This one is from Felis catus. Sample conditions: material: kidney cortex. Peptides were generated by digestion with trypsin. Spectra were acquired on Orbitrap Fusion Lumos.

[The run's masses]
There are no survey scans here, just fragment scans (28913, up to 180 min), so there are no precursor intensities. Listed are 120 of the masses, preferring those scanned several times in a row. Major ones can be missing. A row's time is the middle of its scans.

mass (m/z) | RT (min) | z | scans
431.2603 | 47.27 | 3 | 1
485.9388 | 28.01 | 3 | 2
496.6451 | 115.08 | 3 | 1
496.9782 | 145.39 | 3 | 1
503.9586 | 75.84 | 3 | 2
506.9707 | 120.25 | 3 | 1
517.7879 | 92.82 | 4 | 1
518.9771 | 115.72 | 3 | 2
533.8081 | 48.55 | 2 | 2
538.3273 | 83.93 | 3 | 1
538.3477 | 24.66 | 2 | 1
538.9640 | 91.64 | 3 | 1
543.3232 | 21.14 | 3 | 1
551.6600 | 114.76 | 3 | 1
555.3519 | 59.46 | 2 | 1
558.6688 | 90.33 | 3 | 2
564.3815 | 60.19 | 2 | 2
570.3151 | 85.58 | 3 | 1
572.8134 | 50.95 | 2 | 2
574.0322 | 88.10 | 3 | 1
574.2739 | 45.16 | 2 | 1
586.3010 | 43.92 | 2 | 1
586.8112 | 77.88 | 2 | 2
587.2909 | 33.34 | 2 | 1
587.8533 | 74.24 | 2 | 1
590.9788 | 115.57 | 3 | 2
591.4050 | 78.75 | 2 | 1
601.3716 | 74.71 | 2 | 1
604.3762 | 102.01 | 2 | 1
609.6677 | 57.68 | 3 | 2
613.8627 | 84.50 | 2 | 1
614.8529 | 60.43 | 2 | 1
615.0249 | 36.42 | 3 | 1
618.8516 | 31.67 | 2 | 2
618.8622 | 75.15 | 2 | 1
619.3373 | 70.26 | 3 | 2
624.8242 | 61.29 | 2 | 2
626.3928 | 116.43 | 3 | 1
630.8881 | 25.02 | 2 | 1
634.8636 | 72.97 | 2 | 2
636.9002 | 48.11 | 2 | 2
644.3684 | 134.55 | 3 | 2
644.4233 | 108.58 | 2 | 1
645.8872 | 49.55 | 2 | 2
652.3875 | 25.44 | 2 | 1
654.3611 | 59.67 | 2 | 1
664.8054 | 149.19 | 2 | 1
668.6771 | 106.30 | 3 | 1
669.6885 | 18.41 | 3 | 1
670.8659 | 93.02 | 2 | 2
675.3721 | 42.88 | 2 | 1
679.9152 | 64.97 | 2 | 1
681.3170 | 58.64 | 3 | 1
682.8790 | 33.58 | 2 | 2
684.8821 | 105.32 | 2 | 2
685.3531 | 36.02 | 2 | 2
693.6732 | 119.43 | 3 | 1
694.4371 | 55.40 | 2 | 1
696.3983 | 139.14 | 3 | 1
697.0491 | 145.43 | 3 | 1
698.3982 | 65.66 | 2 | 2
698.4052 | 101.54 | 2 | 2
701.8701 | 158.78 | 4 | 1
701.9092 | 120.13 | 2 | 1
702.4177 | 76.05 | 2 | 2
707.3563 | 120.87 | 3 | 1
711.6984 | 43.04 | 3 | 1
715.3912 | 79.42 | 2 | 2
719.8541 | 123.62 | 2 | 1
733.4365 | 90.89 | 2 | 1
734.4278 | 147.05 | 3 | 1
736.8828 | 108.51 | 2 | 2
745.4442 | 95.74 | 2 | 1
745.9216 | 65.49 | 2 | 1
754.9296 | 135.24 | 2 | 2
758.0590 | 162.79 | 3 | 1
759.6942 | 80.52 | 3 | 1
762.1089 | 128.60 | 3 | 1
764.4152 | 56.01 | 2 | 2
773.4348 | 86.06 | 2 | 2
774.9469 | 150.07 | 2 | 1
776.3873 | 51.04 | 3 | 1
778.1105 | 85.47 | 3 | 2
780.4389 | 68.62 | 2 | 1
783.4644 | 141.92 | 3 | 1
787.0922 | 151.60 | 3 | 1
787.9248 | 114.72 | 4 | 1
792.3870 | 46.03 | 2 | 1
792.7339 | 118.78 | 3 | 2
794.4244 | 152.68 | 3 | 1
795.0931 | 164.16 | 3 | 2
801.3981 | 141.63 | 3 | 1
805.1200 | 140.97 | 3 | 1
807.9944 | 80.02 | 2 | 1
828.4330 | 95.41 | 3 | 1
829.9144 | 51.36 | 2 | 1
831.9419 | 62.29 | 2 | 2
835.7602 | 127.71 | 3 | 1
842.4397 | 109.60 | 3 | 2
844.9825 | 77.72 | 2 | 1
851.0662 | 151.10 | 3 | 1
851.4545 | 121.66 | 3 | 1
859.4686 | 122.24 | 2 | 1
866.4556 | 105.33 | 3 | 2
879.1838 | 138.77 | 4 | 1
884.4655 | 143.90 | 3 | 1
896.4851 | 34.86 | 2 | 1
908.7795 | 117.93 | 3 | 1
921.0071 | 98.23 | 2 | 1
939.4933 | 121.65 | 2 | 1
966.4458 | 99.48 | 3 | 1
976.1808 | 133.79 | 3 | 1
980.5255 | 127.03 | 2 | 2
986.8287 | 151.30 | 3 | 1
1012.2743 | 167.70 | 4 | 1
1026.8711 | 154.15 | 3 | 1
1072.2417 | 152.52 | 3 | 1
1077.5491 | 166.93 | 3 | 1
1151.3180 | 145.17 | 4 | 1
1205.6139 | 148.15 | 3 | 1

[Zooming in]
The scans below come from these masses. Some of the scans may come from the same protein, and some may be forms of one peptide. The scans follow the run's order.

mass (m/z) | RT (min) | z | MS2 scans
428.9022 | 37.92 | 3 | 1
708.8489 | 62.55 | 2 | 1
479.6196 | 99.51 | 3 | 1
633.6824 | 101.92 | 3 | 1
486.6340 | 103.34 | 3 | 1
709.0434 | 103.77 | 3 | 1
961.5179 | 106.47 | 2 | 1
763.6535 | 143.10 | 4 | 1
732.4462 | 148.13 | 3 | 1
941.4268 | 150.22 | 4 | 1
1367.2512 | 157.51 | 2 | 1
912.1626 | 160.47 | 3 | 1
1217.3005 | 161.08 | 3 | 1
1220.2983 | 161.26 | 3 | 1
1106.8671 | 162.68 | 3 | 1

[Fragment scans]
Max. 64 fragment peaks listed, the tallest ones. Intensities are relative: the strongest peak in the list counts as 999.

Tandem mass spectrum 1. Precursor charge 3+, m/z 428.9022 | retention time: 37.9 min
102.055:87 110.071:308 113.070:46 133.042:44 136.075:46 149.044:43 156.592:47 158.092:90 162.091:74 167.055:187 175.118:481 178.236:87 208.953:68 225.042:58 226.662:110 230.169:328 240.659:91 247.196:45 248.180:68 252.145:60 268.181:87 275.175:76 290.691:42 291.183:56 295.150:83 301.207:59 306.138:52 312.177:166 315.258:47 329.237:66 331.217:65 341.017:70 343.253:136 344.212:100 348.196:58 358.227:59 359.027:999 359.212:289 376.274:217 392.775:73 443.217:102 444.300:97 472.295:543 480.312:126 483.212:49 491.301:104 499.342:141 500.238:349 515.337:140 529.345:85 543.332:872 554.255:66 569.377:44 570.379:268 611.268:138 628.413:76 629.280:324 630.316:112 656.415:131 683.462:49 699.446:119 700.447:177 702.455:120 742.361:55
Identified fragments: Imm-E at 102.055, Imm-H at 110.071, y2 2+ at 156.592, y1-NH3 at 158.092, y1 at 175.118, intact tag at 230.169, y2-NH3 at 295.150, y5-H2O 2+ at 306.138, y2 at 312.177, a1 at 331.217, b1 at 359.212, y3 at 443.217, a2 at 444.300, b2 at 472.295, y4-NH3 at 483.212, y4 at 500.238, a3 at 515.337, b3 at 543.332, y5-H2O at 611.268, y5 at 629.280, b4 at 656.415, y6 at 742.361
Candidate peptides:
  (tmt)-ELAIEGMHR [almost certain, 99%]
Source protein: leucine--tRNA ligase (LARS1, A0ABI7Y1U2)

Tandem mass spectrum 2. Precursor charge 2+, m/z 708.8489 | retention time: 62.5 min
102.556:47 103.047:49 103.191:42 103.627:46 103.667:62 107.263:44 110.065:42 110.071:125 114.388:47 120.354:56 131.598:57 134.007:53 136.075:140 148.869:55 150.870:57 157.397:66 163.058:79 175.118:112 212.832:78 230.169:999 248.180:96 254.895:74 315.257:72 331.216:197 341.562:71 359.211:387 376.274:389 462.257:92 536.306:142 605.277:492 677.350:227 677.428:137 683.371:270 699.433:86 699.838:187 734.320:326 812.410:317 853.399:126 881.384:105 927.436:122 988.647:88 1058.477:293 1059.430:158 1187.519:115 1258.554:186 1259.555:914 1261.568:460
Identified fragments: intact tag at 230.169, a1 at 331.216, b1 at 359.211, y1 at 376.274, a2 at 462.257, y2 at 536.306, b3 at 605.277, y3 at 683.371, precursor-H2O 2+ at 699.838, b4 at 734.320, y4 at 812.410, b5 at 881.384, y5 at 927.436, y6 at 1058.477
Candidate peptides:
  (tmt)-EMDEFC(cam)K(tmt) [almost certain, 99%]
Source protein: Sorbitol dehydrogenase (SORD, A0ABI8A7R5)

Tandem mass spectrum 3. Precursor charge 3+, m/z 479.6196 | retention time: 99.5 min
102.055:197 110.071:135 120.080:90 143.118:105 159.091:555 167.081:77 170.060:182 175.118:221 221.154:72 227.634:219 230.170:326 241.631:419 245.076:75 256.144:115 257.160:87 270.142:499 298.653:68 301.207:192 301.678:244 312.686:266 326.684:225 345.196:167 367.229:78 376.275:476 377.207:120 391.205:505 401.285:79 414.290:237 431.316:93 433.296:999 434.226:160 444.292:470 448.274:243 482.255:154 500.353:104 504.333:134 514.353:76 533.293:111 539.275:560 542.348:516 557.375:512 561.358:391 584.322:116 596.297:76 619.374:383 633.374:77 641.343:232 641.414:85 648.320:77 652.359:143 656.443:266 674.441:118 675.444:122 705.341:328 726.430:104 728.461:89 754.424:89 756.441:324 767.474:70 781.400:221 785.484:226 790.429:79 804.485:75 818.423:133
Identified fragments: Imm-E at 102.055, Imm-H at 110.071, y1 at 175.118, intact tag at 230.170, b2 2+ at 241.631, y2-NH3 at 257.160, b3 2+ at 270.142, b4 2+ at 326.684, b1 at 345.196, b5 2+ at 391.205, y4 at 444.292, b2 at 482.255, b3 at 539.275, y5 at 557.375, b4 at 652.359, y6 at 656.443, y7-H2O at 767.474, b5 at 781.400, y7 at 785.484
Candidate peptides:
  (tmt)-DHGLEVLGLVR [almost certain, 99%]
Source protein: U8 snoRNA-decapping enzyme (NUDT16, A0ABI7ZD74)

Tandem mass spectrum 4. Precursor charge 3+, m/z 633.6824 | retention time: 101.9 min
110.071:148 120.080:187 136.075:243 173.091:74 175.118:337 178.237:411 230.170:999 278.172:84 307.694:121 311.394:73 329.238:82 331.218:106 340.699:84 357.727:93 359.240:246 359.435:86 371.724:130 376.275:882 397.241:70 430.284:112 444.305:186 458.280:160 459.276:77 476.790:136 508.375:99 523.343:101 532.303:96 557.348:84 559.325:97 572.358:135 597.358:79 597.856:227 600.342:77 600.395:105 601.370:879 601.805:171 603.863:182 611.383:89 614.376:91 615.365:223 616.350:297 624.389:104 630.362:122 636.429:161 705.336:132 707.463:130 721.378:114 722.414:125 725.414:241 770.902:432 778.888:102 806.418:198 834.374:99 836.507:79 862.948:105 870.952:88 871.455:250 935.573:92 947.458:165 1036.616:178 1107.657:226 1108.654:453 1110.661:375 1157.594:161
Identified fragments: y1 at 175.118, intact tag at 230.170, b3 2+ at 307.694, y3 at 359.240, b4 2+ at 371.724, a2 at 430.284, b2 at 458.280, b6 2+ at 476.790, b3-NH3 at 597.358, b8 2+ at 597.856, b3 at 614.376, y6 at 705.336, y12 2+ at 721.378, b4-NH3 at 725.414, b11 2+ at 770.902, y13 2+ at 778.888, b12 2+ at 806.418, y7 at 834.374, b13 2+ at 862.948, y8 at 947.458, y10 at 1157.594
Candidate peptides:
  (tmt)-LDRQPLLEAC(cam)DALR [almost certain, 99%]
Source protein: cysteine--tRNA ligase (CARS2, A0ABI7WHH2)

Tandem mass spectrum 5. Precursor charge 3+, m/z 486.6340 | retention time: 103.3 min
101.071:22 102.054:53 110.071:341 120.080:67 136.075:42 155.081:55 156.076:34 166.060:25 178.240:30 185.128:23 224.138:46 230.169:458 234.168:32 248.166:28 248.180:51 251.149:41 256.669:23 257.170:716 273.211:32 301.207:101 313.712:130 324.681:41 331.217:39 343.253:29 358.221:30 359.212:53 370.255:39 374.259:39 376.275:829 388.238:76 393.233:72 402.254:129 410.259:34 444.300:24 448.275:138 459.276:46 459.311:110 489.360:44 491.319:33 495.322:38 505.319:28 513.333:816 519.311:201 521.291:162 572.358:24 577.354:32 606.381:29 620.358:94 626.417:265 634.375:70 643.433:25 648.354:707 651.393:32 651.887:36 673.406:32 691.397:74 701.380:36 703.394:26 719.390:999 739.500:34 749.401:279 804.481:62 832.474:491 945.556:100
Identified fragments: Imm-E at 102.054, Imm-H at 110.071, Imm-F at 120.080, int. AL at 185.128, intact tag at 230.169, int. LH at 251.149, y2 2+ at 257.170, a1 at 273.211, b1 at 301.207, y3 2+ at 313.712, y4 2+ at 370.255, y1 at 376.275, b2 at 448.275, a3 at 491.319, y2-H2O at 495.322, y2 at 513.333, b3 at 519.311, a4 at 620.358, y3 at 626.417, b4 at 648.354, a5 at 691.397, b5-H2O at 701.380, b5 at 719.390, y4 at 739.500, a6 at 804.481, b6 at 832.474, b7 at 945.556
Candidate peptides:
  (tmt)-AFAEALLHK(tmt) [almost certain, 99%]
Source protein: 15-hydroxyprostaglandin dehydrogenase [NAD(+)] (HIBADH, A0ABI7WT88)

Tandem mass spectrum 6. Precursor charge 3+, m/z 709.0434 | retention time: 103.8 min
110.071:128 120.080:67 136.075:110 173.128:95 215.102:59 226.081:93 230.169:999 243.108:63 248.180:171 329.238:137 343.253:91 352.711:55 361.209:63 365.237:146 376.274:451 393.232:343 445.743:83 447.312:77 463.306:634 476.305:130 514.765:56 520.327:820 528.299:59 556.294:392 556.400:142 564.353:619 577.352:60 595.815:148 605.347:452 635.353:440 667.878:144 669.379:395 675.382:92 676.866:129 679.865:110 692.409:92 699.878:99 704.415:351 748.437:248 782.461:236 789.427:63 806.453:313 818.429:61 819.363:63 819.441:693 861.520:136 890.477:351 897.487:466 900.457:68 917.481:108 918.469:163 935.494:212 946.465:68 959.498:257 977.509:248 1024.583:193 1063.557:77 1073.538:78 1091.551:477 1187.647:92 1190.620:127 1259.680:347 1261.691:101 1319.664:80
Identified fragments: Imm-F at 120.080, int. VD at 215.102, intact tag at 230.169, int. NQ at 243.108, b1 at 329.238, y1 at 376.274, y2 at 463.306, b2 at 476.305, y3 at 564.353, a3 at 577.352, b3 at 605.347, y4-NH3 at 675.382, y4 at 692.409, b4 at 704.415, y5-NH3 at 789.427, y5 at 806.453, b5 at 819.441, b6 at 890.477, y6-H2O at 917.481, y6-NH3 at 918.469, y6 at 935.494, b7-H2O at 959.498, b7 at 977.509, a8 at 1063.557, b8-H2O at 1073.538, b8 at 1091.551, b9 at 1190.620, b10 at 1319.664
Candidate peptides:
  (tmt)-VFEVDASNVENQTSK(tmt) [almost certain, 99%]
Source protein: leucine--tRNA ligase (LARS1, A0ABI7Y1U2)

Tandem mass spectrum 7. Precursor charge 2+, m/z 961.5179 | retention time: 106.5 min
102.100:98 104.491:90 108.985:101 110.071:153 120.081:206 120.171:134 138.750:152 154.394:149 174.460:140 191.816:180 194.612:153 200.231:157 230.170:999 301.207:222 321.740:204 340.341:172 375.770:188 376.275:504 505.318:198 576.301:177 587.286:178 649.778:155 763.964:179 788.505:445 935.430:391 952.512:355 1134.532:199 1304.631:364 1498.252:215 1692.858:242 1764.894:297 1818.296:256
Identified fragments: intact tag at 230.170, b1 at 301.207, y1 at 376.275, y2 at 505.318, b4 at 576.301, y5 at 788.505, b7 at 935.430, precursor-H2O 2+ at 952.512, b9 at 1134.532, b11 at 1304.631
Candidate peptides:
  (tmt)-AGMSTEQ(deam)AQGLLEK(tmt) [highly likely, 90%]
Source protein: DSBA-like thioredoxin domain-containing protein (GSTK1, A0ABI7Y9V5)

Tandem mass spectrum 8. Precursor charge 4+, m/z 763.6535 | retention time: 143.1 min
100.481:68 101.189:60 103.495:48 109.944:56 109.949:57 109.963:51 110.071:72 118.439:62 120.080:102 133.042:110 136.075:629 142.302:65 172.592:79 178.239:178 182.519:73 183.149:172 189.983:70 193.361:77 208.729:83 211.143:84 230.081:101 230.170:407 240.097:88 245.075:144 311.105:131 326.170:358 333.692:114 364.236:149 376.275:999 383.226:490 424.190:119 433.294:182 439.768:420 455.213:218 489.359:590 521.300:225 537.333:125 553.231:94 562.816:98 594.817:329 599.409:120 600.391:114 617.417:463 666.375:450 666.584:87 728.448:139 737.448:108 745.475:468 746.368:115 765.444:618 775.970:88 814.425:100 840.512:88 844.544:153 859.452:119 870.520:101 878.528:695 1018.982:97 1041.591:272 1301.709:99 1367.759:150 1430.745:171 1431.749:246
Identified fragments: Imm-H at 110.071, Imm-C(cam) at 133.042, Imm-Y at 136.075, int. PI-CO at 183.149, int. PI at 211.143, intact tag at 230.170, int. DE at 245.075, int. YM(ox) at 311.105, int. PID at 326.170, b4 2+ at 333.692, y1 at 376.275, b5 2+ at 383.226, int. IYM(ox) at 424.190, b6 2+ at 439.768, int. EPID at 455.213, y2 at 489.359, b7 2+ at 521.300, b3 at 537.333, int. YM(ox)IE at 553.231, b8 2+ at 594.817, y3-H2O at 599.409, y3-NH3 at 600.391, y3 at 617.417, b4 at 666.375, y4-NH3 at 728.448, a5 at 737.448, y4 at 745.475, b5 at 765.444, y5 at 844.544, b6 at 878.528, b7 at 1041.591, b9 at 1301.709, b10 at 1430.745, b10 isotope at 1431.749
Candidate peptides:
  (tmt)-HGLEVIYM(ox)IEPIDEYC(cam)VQQLK(tmt) [almost certain, 99%]
Source protein: Heat shock protein 90 alpha family class A member 1 (HSP90AA1, A0ABI7XXT9)

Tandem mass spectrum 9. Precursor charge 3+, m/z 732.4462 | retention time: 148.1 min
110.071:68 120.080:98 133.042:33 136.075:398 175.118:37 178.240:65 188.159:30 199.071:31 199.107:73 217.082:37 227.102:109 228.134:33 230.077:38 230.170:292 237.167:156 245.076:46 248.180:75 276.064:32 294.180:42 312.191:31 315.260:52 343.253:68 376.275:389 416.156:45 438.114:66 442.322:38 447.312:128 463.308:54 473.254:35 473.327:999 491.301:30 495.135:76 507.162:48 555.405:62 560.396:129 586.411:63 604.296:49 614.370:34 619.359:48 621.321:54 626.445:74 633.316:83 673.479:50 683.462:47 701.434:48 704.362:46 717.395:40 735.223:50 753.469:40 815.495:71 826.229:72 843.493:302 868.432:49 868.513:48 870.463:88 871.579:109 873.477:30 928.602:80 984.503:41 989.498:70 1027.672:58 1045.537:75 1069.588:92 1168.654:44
Identified fragments: none made
Candidate peptides: none found

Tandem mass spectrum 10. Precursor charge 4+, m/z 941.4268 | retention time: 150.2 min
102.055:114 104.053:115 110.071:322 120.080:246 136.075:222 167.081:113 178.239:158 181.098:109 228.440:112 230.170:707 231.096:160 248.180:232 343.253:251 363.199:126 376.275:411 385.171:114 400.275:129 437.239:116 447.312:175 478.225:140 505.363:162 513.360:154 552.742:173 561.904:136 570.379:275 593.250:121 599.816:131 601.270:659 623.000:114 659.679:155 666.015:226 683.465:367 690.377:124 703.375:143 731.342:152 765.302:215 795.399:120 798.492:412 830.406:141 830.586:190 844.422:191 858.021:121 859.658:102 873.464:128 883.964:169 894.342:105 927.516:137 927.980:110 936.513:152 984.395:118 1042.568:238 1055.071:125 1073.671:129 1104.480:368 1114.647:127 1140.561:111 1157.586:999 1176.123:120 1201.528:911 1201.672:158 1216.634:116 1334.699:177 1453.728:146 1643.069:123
Identified fragments: Imm-E at 102.055, Imm-M at 104.053, intact tag at 230.170, int. TE at 231.096, b1 at 343.253, y3 at 363.199, int. DPTA at 385.171, b2 at 400.275, int. PPLE at 437.239, y4 at 478.225, b3 at 513.360, y10 2+ at 552.742, b4 at 570.379, y5 at 593.250, y11 2+ at 601.270, b5 at 683.465, y7 at 765.302, b6 at 798.492, y8 at 894.342, b8 at 1042.568, y10 at 1104.480, b9 at 1157.586, y11 at 1201.528
Candidate peptides:
  (tmt)-LGLGIDEDDPTADDSSAAVTEEMPPLEGDDDTSR [highly likely, 90%]
Source protein: Heat shock protein 90 alpha family class A member 1 (HSP90AA1, A0ABI7XXT9)

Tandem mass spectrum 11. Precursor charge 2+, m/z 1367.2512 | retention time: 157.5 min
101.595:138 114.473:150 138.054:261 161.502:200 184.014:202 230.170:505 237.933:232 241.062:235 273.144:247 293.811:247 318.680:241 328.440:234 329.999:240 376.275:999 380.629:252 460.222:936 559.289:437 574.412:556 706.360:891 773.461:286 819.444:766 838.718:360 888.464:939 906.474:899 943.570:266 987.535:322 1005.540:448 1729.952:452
Identified fragments: intact tag at 230.170, y1 at 376.275, b2 at 460.222, b3 at 559.289, y3 at 574.412, b4 at 706.360, b5 at 819.444, b6-H2O at 888.464, b6 at 906.474, b7-H2O at 987.535, b7 at 1005.540
Candidate peptides:
  (tmt)-DDVFLSVPC(cam)ILGQNGISDVVK(tmt) [highly likely, 90%]
Source protein: L-lactate dehydrogenase (LDHA, A0ABI7YCM0)

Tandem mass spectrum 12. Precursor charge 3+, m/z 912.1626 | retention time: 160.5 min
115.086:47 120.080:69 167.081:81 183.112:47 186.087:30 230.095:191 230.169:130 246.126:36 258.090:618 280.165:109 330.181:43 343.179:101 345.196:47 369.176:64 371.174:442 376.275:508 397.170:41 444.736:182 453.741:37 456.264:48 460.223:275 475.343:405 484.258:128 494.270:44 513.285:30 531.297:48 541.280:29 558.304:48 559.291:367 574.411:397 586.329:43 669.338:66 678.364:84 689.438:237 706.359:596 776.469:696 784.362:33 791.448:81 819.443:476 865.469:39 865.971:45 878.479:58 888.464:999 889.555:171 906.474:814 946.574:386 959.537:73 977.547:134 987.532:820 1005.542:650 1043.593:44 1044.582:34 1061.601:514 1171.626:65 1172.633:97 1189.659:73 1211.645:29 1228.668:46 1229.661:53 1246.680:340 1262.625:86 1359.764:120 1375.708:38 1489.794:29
Relative to scan 11, the neutral mass is about 0.98 Da heavier. Recurring here: that scan's b2, b3, b4, b5, b6, b7, y1 and y3.
Identified fragments: Imm-F at 120.080, int. GQ at 186.087, int. PC(cam)-CO at 230.095, intact tag at 230.169, int. PC(cam) at 258.090, b1 at 345.196, int. PC(cam)I at 371.174, y1 at 376.275, b2 at 460.223, y2 at 475.343, int. PC(cam)IL at 484.258, b3-H2O at 541.280, b3 at 559.291, y3 at 574.411, y9-H2O 2+ at 586.329, int. PC(cam)ILGQ at 669.338, a4 at 678.364, y4 at 689.438, b4 at 706.359, y5 at 776.469, a5 at 791.448, b5 at 819.443, y14 2+ at 865.469, y14 2+ isotope at 865.971, a6 at 878.479, b6-H2O at 888.464, y6 at 889.555, b6 at 906.474, y7 at 946.574, a7 at 977.547, b7-H2O at 987.532, b7 at 1005.542, y8-H2O at 1043.593, y8-NH3 at 1044.582, y8 at 1061.601, y9-NH3 at 1172.633, y9 at 1189.659, y10-H2O at 1228.668, y10-NH3 at 1229.661, y10 at 1246.680, b9 at 1262.625, y11 at 1359.764, b10 at 1375.708
Candidate peptides:
  (tmt)-DDVFLSVPC(cam)ILGQN(deam)GISDVVK(tmt) [almost certain, 99%]
Source protein: L-lactate dehydrogenase (LDHA, A0ABI7YCM0)

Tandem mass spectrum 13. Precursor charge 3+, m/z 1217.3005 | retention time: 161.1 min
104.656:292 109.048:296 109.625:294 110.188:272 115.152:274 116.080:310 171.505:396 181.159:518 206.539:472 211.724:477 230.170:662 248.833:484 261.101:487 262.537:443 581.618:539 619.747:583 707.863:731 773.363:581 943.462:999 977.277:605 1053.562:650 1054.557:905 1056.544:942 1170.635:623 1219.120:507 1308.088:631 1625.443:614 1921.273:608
Identified fragments: intact tag at 230.170, b6 at 773.363, b8 at 943.462, y7 at 1053.562, b9 at 1056.544
Candidate peptides:
  (tmt)-QN(deam)GGEGGIIINMSSLAGLMPVAQQPVYC(cam)ASK(tmt) [about even, 55%]
Source protein: 15-hydroxyprostaglandin dehydrogenase [NAD(+)] (HIBADH, A0ABI7WT88), if the peptide is right

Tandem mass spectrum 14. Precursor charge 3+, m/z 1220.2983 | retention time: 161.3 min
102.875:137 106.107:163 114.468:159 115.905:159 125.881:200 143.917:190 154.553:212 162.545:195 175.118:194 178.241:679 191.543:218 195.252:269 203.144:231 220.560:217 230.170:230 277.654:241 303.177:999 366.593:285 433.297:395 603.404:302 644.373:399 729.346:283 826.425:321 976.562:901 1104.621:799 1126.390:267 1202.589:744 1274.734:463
Identified fragments: intact tag at 230.170, y2 at 433.297, y4 at 603.404, b6 at 826.425, y7 at 976.562, y9 at 1104.621, y11 at 1274.734
Candidate peptides:
  (tmt)-SAFGFSVASIGDINQDGFQDVAVGAPFEGLGK(tmt) [about even, 60%]
Source protein: Integrin subunit alpha 3 (ITGA3, A0ABI7Z194), if the peptide is right

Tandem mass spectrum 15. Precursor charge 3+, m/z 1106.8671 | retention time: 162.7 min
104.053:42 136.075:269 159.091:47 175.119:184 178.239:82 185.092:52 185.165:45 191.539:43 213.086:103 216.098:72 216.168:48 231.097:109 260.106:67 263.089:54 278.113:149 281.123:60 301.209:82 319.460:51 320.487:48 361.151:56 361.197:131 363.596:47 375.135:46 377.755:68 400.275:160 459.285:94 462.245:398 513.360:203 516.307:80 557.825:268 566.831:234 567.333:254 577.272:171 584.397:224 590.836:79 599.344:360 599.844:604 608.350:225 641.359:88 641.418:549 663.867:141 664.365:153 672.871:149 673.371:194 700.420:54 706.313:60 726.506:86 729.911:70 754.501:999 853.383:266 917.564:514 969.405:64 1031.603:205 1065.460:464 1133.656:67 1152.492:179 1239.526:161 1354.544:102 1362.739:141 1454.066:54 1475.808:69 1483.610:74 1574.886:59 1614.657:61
Identified fragments: Imm-M at 104.053, Imm-Y at 136.075, Imm-W at 159.091, y1 at 175.119, int. SP at 185.092, int. PD at 213.086, int. NT at 216.098, int. TE at 231.097, int. MQ at 260.106, int. MM at 263.089, int. YN at 278.113, b1 at 301.209, y2 at 361.197, int. MQD at 375.135, b2 at 400.275, y3 at 462.245, b3 at 513.360, y4 at 577.272, b4 at 584.397, b5 at 641.418, y5 at 706.313, a6 at 726.506, b6 at 754.501, y6 at 853.383, b7 at 917.564, b8 at 1031.603, y8 at 1065.460, y9 at 1152.492, y10 at 1239.526, y11 at 1354.544, b11 at 1362.739, b13 at 1574.886
Candidate peptides:
  (tmt)-AVLAGIYNTTELVMMQDSSPDFEDTWR [almost certain, 99%]
Source protein: Ubiquinone biosynthesis protein (COQ9, A0ABI7VW95)

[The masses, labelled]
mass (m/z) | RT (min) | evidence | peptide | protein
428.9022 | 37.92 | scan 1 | (tmt)-ELAIEGMHR | LARS1
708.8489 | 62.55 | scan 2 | (tmt)-EMDEFC(cam)K(tmt) | SORD
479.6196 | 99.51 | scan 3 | (tmt)-DHGLEVLGLVR | NUDT16
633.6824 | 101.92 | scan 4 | (tmt)-LDRQPLLEAC(cam)DALR | CARS2
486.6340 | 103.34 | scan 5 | (tmt)-AFAEALLHK(tmt) | HIBADH
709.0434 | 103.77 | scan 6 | (tmt)-VFEVDASNVENQTSK(tmt) | LARS1
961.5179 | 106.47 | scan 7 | (tmt)-AGMSTEQ(deam)AQGLLEK(tmt) | GSTK1
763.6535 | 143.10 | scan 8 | (tmt)-HGLEVIYM(ox)IEPIDEYC(cam)VQQLK(tmt) | HSP90AA1
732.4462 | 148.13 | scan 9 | no label | -
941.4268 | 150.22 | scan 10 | (tmt)-LGLGIDEDDPTADDSSAAVTEEMPPLEGDDDTSR | HSP90AA1
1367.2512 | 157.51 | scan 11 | (tmt)-DDVFLSVPC(cam)ILGQNGISDVVK(tmt) | LDHA
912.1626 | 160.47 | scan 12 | (tmt)-DDVFLSVPC(cam)ILGQN(deam)GISDVVK(tmt) | LDHA
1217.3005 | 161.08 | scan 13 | (tmt)-QN(deam)GGEGGIIINMSSLAGLMPVAQQPVYC(cam)ASK(tmt) (uncertain) | HIBADH, if the peptide is right
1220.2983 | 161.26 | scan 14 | (tmt)-SAFGFSVASIGDINQDGFQDVAVGAPFEGLGK(tmt) (uncertain) | ITGA3, if the peptide is right
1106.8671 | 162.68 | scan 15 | (tmt)-AVLAGIYNTTELVMMQDSSPDFEDTWR | COQ9

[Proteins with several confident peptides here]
- Scans 1 and 6: 2 peptides of leucine--tRNA ligase (LARS1, A0ABI7Y1U2). These scans cover residues 29-43 and 837-845 of its 1176 residues.
- Scans 8 and 10: 2 peptides of Heat shock protein 90 alpha family class A member 1 (HSP90AA1, A0ABI7XXT9). These scans cover residues 570-590 and 750-783 of its 788 residues.